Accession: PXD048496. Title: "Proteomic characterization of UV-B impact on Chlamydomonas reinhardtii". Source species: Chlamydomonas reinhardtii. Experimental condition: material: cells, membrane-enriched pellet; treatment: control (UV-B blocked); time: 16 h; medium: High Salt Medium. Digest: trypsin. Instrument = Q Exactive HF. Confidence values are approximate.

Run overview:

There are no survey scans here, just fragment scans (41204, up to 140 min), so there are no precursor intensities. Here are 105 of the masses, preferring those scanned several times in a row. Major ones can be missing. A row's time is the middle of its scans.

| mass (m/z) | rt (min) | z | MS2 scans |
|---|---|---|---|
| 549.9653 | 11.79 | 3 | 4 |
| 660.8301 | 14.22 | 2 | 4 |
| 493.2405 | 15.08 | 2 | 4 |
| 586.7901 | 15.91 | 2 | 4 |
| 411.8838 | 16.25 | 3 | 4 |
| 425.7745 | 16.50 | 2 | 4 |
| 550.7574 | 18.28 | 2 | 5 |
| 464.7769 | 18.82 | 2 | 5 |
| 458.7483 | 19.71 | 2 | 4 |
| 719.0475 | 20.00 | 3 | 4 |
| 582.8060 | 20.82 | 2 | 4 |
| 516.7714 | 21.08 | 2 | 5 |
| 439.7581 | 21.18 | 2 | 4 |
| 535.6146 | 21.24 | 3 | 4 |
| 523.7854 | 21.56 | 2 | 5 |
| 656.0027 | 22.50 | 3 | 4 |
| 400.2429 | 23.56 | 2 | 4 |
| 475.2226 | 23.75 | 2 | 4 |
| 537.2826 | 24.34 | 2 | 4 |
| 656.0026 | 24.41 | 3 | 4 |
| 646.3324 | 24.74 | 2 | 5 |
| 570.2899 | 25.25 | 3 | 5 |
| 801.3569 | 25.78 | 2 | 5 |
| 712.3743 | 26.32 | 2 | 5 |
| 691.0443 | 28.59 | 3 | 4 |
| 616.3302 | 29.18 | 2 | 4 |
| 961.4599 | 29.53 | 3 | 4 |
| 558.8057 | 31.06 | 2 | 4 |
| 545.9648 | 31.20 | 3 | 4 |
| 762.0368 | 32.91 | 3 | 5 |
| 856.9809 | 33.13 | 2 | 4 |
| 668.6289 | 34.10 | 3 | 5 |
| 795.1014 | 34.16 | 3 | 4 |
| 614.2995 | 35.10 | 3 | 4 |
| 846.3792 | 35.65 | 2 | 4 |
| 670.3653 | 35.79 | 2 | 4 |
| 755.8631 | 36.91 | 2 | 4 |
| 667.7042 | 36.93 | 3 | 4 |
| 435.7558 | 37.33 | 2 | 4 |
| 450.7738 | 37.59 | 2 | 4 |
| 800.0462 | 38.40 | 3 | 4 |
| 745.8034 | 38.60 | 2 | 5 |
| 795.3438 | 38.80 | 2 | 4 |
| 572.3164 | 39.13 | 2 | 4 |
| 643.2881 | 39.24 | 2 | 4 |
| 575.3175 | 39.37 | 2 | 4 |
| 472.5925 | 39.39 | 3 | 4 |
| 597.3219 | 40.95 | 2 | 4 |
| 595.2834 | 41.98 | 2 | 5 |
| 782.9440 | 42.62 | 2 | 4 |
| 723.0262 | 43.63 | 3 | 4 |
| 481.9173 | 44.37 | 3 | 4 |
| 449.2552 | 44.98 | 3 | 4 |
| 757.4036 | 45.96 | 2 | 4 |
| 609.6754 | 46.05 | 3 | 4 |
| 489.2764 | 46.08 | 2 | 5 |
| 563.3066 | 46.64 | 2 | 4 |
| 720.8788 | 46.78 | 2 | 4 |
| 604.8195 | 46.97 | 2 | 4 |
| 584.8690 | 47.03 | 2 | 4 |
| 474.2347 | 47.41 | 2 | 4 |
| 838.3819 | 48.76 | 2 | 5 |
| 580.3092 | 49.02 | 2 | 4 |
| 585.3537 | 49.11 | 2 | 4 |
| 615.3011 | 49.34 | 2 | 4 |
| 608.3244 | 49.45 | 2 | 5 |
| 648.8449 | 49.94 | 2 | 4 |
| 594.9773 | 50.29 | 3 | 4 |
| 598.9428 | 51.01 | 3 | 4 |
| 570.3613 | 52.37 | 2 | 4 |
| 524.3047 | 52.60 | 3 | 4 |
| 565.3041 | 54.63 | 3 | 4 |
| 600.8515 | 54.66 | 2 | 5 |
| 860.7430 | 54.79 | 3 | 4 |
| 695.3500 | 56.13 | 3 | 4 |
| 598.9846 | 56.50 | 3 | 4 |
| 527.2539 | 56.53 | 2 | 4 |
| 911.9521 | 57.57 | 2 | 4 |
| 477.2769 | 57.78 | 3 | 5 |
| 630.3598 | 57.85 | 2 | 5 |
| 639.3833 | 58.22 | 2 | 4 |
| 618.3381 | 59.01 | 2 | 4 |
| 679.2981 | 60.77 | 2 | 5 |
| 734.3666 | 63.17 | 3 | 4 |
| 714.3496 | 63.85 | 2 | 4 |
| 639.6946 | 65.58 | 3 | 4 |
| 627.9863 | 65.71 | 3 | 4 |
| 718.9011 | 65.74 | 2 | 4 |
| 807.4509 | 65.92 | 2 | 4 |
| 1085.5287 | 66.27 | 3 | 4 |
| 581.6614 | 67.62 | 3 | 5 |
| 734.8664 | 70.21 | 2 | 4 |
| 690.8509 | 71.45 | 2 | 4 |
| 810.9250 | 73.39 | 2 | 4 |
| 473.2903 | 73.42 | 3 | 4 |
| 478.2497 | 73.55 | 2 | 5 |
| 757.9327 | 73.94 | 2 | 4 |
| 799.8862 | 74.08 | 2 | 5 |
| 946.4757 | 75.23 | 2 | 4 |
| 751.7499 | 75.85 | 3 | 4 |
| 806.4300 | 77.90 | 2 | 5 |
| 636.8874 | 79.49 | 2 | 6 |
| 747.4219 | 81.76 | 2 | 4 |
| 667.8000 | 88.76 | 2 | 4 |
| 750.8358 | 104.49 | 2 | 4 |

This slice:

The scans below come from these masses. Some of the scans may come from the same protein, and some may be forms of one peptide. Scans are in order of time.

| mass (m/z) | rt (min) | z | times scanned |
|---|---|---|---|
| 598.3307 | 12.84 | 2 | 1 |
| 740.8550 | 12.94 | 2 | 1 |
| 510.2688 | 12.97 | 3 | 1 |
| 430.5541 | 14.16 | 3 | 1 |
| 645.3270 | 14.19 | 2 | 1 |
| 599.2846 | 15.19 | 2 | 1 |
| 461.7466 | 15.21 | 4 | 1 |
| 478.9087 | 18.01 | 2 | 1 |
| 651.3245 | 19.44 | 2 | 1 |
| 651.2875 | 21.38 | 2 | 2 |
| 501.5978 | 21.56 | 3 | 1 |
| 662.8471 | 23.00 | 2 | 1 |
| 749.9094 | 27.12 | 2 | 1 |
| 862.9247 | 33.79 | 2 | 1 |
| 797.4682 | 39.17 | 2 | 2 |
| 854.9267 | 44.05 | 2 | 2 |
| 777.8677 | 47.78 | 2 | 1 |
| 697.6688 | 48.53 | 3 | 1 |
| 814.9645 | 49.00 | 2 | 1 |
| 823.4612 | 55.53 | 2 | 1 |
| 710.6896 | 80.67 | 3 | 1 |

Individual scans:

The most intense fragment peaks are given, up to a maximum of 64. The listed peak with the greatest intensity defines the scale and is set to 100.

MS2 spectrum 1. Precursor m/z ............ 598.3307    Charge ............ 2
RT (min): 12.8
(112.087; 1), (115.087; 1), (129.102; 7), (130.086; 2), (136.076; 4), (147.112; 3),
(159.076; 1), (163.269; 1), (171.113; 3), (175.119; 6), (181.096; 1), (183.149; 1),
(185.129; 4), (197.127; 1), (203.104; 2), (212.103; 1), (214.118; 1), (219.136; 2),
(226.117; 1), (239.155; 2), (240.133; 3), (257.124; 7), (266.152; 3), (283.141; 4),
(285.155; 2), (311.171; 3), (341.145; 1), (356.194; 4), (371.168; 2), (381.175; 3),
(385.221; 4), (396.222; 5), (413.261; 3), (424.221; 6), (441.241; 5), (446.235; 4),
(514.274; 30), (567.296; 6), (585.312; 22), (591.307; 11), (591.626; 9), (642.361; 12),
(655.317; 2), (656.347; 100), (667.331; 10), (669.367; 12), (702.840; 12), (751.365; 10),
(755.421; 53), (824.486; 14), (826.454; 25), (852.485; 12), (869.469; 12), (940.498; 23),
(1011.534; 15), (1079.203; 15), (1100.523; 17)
Putative peptide: LAANAVAAPGGGAR - 0.99
Fragment ions:
656.35 → y8
755.42 → y9
514.27 → y6
826.45 → y10
940.50 → y11
585.31 → y7
1011.53 → y12
257.12 → AAN internal
175.12 → y1
424.22 → b5-NH3
441.24 → b5
356.19 → ANAV internal
283.14 → APGG internal
185.13 → b2
171.11 → AV internal
240.13 → AAP internal
285.16 → NAV internal
212.10 → PGG internal
226.12 → APG internal
112.09 → Imm-R-NH3

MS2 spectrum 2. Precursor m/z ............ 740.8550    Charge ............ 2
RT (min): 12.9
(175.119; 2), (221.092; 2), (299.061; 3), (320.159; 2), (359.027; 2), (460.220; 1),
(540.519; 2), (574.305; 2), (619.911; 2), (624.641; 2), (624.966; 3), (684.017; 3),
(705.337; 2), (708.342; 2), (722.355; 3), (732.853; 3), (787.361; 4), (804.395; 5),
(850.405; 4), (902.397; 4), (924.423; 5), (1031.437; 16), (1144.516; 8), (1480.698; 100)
Putative peptide: YGVIEDTENRER - 0.99
Fragment ions:
1480.70 → precursor
1031.44 → y8-NH3
1144.52 → y9-NH3
804.40 → y6
902.40 → y7-NH3
574.31 → y4
320.16 → b3
221.09 → b2
175.12 → y1
460.22 → y7^2+

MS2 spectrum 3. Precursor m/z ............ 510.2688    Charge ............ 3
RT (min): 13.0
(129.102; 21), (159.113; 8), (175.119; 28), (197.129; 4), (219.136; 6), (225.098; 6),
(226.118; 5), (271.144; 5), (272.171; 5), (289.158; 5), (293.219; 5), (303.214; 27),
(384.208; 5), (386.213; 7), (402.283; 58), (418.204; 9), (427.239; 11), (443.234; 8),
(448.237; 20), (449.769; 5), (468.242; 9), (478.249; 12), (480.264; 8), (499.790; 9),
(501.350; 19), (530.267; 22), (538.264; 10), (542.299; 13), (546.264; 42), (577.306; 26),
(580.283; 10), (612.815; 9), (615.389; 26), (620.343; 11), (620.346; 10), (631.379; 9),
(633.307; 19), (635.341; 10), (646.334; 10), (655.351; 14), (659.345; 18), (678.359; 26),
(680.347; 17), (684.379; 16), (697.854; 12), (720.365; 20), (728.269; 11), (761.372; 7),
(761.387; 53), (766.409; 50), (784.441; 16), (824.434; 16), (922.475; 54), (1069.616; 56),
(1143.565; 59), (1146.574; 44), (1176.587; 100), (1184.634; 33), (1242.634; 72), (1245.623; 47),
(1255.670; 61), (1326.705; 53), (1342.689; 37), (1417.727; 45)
Putative peptide: VSPVSHGVC(triox)NVVKR - 0.85; alternatively none of these - 0.15
Fragment ions:
402.28 → y3
922.48 → y8
1245.62 → y11
1146.57 → y10
1342.69 → y12
175.12 → y1
303.21 → y2
615.39 → y5
577.31 → PVSHGV internal
530.27 → y9^2+
448.24 → y12^3+
501.35 → y4
646.33 → b7-H2O
159.11 → a2

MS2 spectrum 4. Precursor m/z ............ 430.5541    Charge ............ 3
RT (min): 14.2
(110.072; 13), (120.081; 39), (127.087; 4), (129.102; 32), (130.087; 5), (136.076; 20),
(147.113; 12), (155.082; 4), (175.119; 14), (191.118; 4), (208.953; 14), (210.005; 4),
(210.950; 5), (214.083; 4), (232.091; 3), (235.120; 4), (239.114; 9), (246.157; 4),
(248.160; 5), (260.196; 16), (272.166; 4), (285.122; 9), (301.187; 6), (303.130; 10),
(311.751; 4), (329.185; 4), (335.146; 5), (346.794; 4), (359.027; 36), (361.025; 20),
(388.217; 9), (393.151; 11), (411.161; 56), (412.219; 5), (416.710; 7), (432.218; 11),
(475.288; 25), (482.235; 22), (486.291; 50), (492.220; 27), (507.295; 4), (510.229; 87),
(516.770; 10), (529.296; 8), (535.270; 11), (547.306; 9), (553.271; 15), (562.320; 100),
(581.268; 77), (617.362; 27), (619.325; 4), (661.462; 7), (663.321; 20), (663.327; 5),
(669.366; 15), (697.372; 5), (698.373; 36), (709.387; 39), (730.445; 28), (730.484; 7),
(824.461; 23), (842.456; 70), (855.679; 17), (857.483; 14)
Putative peptide: HTGDVAFSGSAIK - 0.99
Fragment ions:
562.32 → y6
510.23 → b5
581.27 → b6
411.16 → b4
120.08 → Imm-F
709.39 → y7
129.10 → y1-H2O
492.22 → b5-H2O
475.29 → y5
482.24 → a5
260.20 → y2
553.27 → a6
110.07 → Imm-H
147.11 → y1
393.15 → b4-H2O
303.13 → SGSA internal
239.11 → b2
130.09 → y1-NH3
214.08 → SGS-H2O internal
232.09 → SGS internal

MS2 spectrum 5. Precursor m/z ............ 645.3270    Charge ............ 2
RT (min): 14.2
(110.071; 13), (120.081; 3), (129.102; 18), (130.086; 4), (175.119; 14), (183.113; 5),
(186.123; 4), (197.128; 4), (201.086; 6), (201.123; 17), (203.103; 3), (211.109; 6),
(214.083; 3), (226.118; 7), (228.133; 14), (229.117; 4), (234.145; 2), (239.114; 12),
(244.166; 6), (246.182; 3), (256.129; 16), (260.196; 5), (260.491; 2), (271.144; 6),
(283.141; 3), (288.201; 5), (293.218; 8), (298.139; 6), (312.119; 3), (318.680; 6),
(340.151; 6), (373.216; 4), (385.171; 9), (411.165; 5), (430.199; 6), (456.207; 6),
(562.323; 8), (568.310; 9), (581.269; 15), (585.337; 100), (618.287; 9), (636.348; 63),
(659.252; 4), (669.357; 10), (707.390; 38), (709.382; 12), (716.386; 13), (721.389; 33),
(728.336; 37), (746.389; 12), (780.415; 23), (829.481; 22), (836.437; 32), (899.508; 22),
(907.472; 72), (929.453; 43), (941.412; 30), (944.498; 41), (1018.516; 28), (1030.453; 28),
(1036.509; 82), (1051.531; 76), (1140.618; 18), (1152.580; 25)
Same neutral mass as scan 4, at another charge and at about the same time. Shared peaks include that scan's b2, b4, b6, y2, y6 and y7.
Putative peptide: HTGDVAFSGSAIK - 0.99
Fragment ions:
1051.53 → y11
728.34 → b7
941.41 → b10-H2O
1030.45 → b11
1152.58 → y12
780.42 → y8
129.10 → y1-H2O
581.27 → b6
110.07 → Imm-H
239.11 → b2
709.38 → y7
562.32 → y6
411.17 → b4
260.20 → y2
130.09 → y1-NH3
120.08 → Imm-F

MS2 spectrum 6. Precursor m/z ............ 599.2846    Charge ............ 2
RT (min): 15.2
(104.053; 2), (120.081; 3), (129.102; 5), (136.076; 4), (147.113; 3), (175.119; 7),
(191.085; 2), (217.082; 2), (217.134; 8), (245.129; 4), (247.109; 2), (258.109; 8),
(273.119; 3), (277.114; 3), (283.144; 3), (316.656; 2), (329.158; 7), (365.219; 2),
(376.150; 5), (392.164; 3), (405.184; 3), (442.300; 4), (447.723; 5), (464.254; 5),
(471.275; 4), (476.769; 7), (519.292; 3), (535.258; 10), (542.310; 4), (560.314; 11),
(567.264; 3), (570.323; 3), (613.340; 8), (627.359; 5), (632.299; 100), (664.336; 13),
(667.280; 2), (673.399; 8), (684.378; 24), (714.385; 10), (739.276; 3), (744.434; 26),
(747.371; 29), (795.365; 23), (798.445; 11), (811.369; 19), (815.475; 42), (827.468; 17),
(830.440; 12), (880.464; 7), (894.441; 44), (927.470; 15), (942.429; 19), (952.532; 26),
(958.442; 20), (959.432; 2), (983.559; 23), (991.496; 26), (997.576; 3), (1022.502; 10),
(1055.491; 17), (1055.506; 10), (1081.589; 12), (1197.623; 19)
Putative peptide: AAPFM(ox)EAM(ox)VAK - 0.90
Fragment ions:
894.44 → y8-CH4SO
747.37 → y7-CH4SO
991.50 → y9-CH4SO
958.44 → y8
811.37 → y7
1055.49 → y9
664.34 → y6
464.25 → y4
129.10 → y1-H2O
147.11 → y1
120.08 → Imm-F
104.05 → Imm-M
Likely co-fragmented peptide: AGEFYPGTSDR, charge 2, m/z 600.27; its peaks: y1 175.12, b3 258.11, y6 632.30, y7 795.37, y8 942.43

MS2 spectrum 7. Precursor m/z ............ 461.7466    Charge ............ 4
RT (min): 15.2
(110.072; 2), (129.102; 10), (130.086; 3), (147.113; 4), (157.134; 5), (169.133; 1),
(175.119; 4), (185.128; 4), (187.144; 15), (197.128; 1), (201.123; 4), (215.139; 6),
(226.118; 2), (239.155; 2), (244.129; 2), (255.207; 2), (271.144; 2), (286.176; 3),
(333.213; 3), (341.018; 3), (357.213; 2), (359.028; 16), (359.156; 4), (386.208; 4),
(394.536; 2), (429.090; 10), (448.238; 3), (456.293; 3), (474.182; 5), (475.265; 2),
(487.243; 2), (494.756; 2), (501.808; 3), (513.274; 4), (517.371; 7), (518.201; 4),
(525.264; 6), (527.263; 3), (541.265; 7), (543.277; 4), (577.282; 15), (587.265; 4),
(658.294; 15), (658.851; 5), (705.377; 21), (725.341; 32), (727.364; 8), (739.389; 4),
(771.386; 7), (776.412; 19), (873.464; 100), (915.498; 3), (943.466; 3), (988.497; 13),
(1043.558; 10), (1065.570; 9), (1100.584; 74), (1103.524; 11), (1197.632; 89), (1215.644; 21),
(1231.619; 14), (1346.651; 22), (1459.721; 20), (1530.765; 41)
Putative peptide: VTLALDKDDPAKEDSVK - 0.99
Fragment ions:
873.46 → y8
1530.77 → y14
1346.65 → y12
705.38 → y6
1459.72 → y13
776.41 → y7
187.14 → TL-CO internal
577.28 → y5
1231.62 → y11
988.50 → y9
1103.52 → y10
129.10 → y1-H2O
541.27 → PAKED internal
215.14 → TL internal
157.13 → LA-CO internal
474.18 → DKDD internal
201.12 → b2
359.16 → DKD internal
147.11 → y1
185.13 → LA internal
286.18 → TLA internal
448.24 → y4
130.09 → y1-NH3
333.21 → y3
244.13 → DK internal
494.76 → y9^2+
487.24 → y13^3+
357.21 → LDK internal
197.13 → TL-H2O internal

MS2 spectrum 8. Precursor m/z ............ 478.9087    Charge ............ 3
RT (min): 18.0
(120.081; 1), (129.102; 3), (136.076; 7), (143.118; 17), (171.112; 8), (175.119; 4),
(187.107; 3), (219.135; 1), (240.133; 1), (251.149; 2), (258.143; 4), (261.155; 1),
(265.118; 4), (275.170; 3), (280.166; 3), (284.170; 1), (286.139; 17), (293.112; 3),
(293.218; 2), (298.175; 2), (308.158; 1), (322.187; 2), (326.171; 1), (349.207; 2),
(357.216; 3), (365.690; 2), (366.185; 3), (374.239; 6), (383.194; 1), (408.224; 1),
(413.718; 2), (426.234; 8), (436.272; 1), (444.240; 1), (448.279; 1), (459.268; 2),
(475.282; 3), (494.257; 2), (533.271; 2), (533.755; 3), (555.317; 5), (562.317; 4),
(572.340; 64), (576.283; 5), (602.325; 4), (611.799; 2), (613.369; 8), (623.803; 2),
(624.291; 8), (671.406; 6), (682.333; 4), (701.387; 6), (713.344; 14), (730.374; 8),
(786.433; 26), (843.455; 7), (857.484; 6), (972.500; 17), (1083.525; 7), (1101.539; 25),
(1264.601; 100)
Putative peptide: AVYEELHDRFR - 0.99
Fragment ions:
1264.60 → y9
1101.54 → y8
143.12 → a2
972.50 → y7
713.34 → y5-NH3
624.29 → y9-NH3^2+
730.37 → y5
171.11 → b2
843.46 → y6
136.08 → Imm-Y
1083.53 → y8-H2O
576.28 → y4-NH3
175.12 → y1
265.12 → YE-CO internal
682.33 → y10^2+
293.11 → YE internal
623.80 → y9-H2O^2+
251.15 → LH internal
365.69 → y5^2+
322.19 → y2
413.72 → y6-NH3^2+
120.08 → Imm-F

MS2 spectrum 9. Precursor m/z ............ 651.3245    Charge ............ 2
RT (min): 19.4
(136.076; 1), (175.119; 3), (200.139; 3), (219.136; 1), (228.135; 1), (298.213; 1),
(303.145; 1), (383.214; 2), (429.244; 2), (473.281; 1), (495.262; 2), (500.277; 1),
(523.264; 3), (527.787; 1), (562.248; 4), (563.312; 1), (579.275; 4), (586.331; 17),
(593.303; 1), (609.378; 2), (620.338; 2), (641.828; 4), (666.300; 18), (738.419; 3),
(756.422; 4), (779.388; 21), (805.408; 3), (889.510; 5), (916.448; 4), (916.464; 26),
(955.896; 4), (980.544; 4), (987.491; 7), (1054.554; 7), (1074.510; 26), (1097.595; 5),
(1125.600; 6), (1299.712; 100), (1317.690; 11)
Putative peptide: NISAHISPC(cam)FR - 0.99
Fragment ions:
1074.51 → y9
779.39 → y6
666.30 → y5
987.49 → y8
579.28 → y4
916.45 → y7
562.25 → y4-NH3
200.14 → a2
175.12 → y1
523.26 → b5
228.14 → b2

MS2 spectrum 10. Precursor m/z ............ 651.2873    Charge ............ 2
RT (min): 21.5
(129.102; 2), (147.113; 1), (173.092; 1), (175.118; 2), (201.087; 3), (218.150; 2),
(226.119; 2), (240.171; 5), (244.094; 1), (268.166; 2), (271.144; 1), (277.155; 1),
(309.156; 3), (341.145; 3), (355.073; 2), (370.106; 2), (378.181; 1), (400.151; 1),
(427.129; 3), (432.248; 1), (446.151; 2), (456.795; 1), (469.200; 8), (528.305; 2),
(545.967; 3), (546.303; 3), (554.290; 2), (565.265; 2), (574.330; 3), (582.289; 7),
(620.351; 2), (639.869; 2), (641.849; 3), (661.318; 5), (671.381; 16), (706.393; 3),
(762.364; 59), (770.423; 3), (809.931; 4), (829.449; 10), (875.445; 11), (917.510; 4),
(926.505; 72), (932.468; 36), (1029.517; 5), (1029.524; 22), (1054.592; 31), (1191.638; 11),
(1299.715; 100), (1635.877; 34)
Putative peptide: C(pyrocam)EPGITNDDVAK - 0.75; alternatively none of these - 0.25
Fragment ions:
762.36 → y7
932.47 → y9
1029.52 → y10
875.45 → y8
661.32 → y6
427.13 → b4
446.15 → TNDD internal
129.10 → y1-H2O
370.11 → b3
218.15 → y2
268.17 → PGI internal
432.25 → y4
147.11 → y1

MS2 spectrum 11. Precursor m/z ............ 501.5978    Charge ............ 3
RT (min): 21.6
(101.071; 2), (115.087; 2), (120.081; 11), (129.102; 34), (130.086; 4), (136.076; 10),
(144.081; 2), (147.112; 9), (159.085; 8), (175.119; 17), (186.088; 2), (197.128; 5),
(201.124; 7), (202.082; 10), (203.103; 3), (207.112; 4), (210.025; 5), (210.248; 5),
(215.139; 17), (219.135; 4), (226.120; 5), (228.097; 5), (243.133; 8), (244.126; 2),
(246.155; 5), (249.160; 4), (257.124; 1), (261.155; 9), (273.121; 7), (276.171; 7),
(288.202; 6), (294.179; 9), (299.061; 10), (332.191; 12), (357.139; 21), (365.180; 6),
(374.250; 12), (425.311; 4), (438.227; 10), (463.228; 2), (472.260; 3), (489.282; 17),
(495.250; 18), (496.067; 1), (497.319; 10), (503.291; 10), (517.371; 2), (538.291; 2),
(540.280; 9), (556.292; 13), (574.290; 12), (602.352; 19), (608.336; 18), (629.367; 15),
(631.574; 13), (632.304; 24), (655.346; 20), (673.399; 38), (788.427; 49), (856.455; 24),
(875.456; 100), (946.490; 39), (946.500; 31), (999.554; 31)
Putative peptide: ELISNASDALDKAR - 0.99
Fragment ions:
875.46 → y8
788.43 → y7
673.40 → y6
946.50 → y9
602.35 → y5
175.12 → y1
489.28 → y4
215.14 → a2
574.29 → y11^2+
374.25 → y3
438.23 → y8^2+
202.08 → SN internal
243.13 → b2
273.12 → SNA internal
201.12 → IS internal
246.16 → y2
472.26 → y4-NH3
186.09 → NA internal

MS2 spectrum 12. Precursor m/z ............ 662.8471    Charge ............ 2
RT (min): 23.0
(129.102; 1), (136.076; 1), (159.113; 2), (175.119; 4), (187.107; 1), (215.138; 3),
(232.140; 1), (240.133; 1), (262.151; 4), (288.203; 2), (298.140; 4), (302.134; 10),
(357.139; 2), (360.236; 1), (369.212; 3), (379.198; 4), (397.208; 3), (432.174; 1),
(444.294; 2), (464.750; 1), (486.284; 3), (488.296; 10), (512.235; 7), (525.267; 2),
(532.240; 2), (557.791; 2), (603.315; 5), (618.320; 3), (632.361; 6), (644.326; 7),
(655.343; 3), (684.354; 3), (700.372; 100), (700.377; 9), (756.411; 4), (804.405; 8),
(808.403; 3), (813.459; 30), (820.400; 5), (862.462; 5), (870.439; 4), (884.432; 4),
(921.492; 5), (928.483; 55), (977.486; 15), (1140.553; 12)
Putative peptide: (pyro)-QVSVDLPDQKGR - 0.99
Fragment ions:
700.37 → y6
928.48 → y8
813.46 → y7
302.13 → SVD internal
488.30 → y4
512.24 → b5
603.32 → y5
379.20 → b4-H2O
175.12 → y1
298.14 → b3
397.21 → b4
369.21 → a4
557.79 → y10^2+
159.11 → VS-CO internal
360.24 → y3
464.75 → y8^2+
232.14 → y2
187.11 → VS internal

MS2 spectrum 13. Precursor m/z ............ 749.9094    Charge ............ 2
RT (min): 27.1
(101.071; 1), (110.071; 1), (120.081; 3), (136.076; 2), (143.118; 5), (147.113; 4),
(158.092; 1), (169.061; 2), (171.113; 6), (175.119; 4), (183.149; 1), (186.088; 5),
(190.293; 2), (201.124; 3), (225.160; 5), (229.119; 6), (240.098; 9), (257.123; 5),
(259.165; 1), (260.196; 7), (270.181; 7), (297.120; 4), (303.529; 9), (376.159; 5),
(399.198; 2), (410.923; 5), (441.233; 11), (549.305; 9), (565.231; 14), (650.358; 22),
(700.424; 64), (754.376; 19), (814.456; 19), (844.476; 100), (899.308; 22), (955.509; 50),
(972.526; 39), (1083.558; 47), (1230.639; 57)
Putative peptide: GLVEQQGSPTEIIK - 0.99
Fragment ions:
844.48 → y8
700.42 → y6
955.51 → y9-NH3
1083.56 → y10-NH3
972.53 → y9
441.23 → PTEI internal
270.18 → b3
260.20 → y2
171.11 → b2
229.12 → VE internal
186.09 → QG internal
257.12 → QQ internal
143.12 → a2
147.11 → y1
201.12 → VE-CO internal
101.07 → Imm-Q
158.09 → QG-CO internal

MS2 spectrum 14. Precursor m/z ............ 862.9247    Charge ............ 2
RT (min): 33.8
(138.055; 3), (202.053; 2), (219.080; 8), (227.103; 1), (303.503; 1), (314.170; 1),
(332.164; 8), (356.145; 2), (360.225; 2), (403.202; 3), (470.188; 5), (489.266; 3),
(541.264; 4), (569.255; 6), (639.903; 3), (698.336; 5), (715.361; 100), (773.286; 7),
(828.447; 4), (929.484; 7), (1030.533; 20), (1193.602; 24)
Putative peptide: AM(ox)LAEYTTIPEENVK - 0.99
Fragment ions:
715.36 → y6
1193.60 → y10
1030.53 → y9
332.16 → b3
219.08 → b2
929.48 → y8
569.26 → PEENV internal
698.34 → y6-NH3
470.19 → PEEN internal
828.45 → y7
403.20 → b4
489.27 → y4
360.23 → y3
356.15 → PEE internal
227.10 → PE internal
314.17 → LAE internal

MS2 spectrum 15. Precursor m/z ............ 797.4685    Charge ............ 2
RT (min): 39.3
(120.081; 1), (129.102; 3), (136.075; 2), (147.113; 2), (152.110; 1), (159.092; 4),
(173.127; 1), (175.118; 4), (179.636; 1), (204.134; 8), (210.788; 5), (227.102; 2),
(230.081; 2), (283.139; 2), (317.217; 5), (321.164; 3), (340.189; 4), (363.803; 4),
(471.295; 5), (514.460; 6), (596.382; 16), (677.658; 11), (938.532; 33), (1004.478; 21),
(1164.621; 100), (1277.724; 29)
Putative peptide: VRVQLPGTSPELLGK - 0.90
Fragment ions:
1164.62 → b11
938.53 → b9
1277.72 → b12
596.38 → b5
204.13 → y2
317.22 → y3
129.10 → y1-H2O
227.10 → PE internal
147.11 → y1

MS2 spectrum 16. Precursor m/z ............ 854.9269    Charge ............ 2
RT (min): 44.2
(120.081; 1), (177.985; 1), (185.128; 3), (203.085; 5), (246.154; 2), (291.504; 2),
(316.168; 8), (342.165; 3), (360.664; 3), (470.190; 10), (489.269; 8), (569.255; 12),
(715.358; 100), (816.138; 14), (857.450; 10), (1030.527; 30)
Against scan 14, the neutral mass is about 16.00 Da lighter. Recurring here: scan 14's y4, y6 and y9. Shifted by that mass: that scan's b2 to 203.09, b3 to 316.17.
Putative peptide: AMLAEYTTIPEENVK - 0.90
Fragment ions:
715.36 → y6
1030.53 → y9
569.26 → PEENV internal
470.19 → PEEN internal
316.17 → b3
489.27 → y4
203.09 → b2
185.13 → LA internal

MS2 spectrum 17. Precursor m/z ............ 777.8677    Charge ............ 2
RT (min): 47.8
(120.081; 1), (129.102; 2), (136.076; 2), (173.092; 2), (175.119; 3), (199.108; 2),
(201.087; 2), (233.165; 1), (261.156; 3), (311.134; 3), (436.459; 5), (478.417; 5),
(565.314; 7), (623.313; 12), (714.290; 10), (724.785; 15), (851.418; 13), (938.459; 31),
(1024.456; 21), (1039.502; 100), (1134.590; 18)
Putative peptide: AEDSLTSLDEYVGR - 0.90
Fragment ions:
1039.50 → y9
938.46 → y8
851.42 → y7
623.31 → y5
175.12 → y1
201.09 → b2
173.09 → a2
136.08 → Imm-Y

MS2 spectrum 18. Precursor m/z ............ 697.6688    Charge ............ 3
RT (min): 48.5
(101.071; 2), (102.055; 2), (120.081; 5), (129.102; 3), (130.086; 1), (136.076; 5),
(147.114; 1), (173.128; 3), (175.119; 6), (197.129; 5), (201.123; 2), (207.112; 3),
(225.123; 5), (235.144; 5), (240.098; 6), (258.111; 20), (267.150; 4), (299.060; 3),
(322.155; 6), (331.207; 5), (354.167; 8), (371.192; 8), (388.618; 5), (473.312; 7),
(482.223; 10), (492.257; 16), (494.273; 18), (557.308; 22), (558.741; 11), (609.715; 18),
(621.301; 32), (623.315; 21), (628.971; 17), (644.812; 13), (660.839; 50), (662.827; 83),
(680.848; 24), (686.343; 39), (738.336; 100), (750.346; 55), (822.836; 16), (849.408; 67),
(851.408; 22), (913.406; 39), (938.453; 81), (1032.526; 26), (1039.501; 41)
Compared with scan 17, this peptide measures about 536.26 Da heavier. Recurring here: that scan's y1, y5, y8 and y9.
Putative peptide: FSSSKAEDSLTSLDEYVGR - 0.90
Fragment ions:
738.34 → y6
938.45 → y8
1039.50 → y9
623.32 → y5
494.27 → y4
175.12 → y1
136.08 → Imm-Y
331.21 → y3
120.08 → Imm-F
207.11 → a2
102.06 → Imm-E

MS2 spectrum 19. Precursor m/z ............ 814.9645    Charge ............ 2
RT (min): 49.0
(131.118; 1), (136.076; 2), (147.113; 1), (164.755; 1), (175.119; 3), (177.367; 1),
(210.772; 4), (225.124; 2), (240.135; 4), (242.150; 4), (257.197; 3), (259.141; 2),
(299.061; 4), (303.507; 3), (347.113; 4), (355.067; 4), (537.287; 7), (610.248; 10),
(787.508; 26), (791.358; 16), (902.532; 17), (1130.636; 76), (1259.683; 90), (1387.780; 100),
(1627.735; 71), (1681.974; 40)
Putative peptide: LQKELDDATLLLTR - 0.90
Fragment ions:
1387.78 → y12
1259.68 → y11
1130.64 → y10
787.51 → y7
902.53 → y8
242.15 → b2
175.12 → y1
225.12 → b2-NH3
259.14 → y2-NH3

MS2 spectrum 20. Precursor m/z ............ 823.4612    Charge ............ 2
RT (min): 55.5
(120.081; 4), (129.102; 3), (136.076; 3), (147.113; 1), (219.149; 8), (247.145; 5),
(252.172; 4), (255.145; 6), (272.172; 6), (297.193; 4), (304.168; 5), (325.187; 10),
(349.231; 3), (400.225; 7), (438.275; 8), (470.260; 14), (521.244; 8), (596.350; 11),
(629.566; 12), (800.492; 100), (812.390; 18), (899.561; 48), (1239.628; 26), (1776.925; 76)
Putative peptide: FVGETNVVPATSLLAK - 0.90
Fragment ions:
800.49 → y8
899.56 → y9
470.26 → PATSL internal
219.15 → a2
247.15 → b2
304.17 → b3
120.08 → Imm-F
129.10 → y1-H2O
147.11 → y1

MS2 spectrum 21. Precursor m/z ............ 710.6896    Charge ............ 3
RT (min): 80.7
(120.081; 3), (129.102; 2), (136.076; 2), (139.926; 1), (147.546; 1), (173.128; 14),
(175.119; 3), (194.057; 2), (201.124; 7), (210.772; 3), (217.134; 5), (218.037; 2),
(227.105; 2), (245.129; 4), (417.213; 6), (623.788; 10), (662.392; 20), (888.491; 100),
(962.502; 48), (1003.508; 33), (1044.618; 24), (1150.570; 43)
Putative peptide: SLEPFYDKFDPEFVQLR - 0.90
Fragment ions:
888.49 → y7
1150.57 → y9
1003.51 → y8
662.39 → y5
173.13 → a2
201.12 → b2
217.13 → PF-CO internal
245.13 → PF internal
175.12 → y1
120.08 → Imm-F
136.08 → Imm-Y

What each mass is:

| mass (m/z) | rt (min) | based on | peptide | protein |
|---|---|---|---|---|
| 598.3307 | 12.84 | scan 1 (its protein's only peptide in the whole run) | LAANAVAAPGGGAR | Phospholipase A-2-activating protein (A0A2K3DE20) (rests on one peptide) |
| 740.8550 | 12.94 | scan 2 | YGVIEDTENRER | HSP90C |
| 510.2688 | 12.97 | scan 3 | VSPVSHGVC(triox)NVVKR | Sugar phosphate transporter domain-containing protein (A8HN02) |
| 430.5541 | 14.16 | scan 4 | HTGDVAFSGSAIK | PMA2 |
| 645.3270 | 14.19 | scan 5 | HTGDVAFSGSAIK | PMA2 |
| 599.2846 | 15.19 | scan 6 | AAPFM(ox)EAM(ox)VAK | HSP90C |
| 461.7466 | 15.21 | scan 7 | VTLALDKDDPAKEDSVK | Uncharacterized protein (A8I5A0) |
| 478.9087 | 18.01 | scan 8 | AVYEELHDRFR | H(+)-transporting two-sector ATPase (A8I164) |
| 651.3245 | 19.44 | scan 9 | NISAHISPC(cam)FR | Small ribosomal subunit protein uS17 N-terminal domain-containing protein (A8JHC3) |
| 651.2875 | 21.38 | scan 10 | C(pyrocam)EPGITNDDVAK (uncertain) | PMA2, if the peptide is right |
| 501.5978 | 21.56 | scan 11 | ELISNASDALDKAR | HSP90C |
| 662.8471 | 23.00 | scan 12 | (pyro)-QVSVDLPDQKGR | AAA+ ATPase domain-containing protein (A8J6C7) |
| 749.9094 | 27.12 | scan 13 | GLVEQQGSPTEIIK | Sabc |
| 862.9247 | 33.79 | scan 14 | AM(ox)LAEYTTIPEENVK | AAA+ ATPase domain-containing protein (A8J6C7) |
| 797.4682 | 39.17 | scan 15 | VRVQLPGTSPELLGK | AAA+ ATPase domain-containing protein (A8J6C7) |
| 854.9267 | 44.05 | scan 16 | AMLAEYTTIPEENVK | AAA+ ATPase domain-containing protein (A8J6C7) |
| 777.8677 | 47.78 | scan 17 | AEDSLTSLDEYVGR | HSP90C |
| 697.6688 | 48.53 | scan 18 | FSSSKAEDSLTSLDEYVGR | HSP90C |
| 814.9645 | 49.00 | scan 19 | LQKELDDATLLLTR | Uncharacterized protein (A8I5A0) |
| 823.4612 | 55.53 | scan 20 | FVGETNVVPATSLLAK | Sabc |
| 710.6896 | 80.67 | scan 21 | SLEPFYDKFDPEFVQLR | H(+)-transporting two-sector ATPase (A8I164) |

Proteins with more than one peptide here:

- Scans 2, 6, 11, 17 and 18: 5 peptides of Heat shock protein 90C (HSP90C, Q66T67). These scans cover residues 110-123, 500-511, 518-536 and 557-567 of its 810 residues.
- Scans 7 and 19: 2 peptides of Uncharacterized protein (CHLRE_05g243800v5, A8I5A0). These scans cover residues 91-107 and 163-176 of its 178 residues.
- Scans 8 and 21: 2 peptides of H(+)-transporting two-sector ATPase (CHLRE_10g461050v5, A8I164). These scans cover residues 454-470 and 599-609 of its 616 residues.
- Scans 12, 14, 15 and 16: 3 peptides of AAA+ ATPase domain-containing protein (CHLRE_17g720050v5, A8J6C7). These scans cover residues 123-137, 380-391 and 654-668 of its 689 residues.
- Scans 13 and 20: 2 peptides of Chloroplast ATP-binding protein (Sabc, Q6QJE1). These scans cover residues 321-334 and 344-359 of its 465 residues.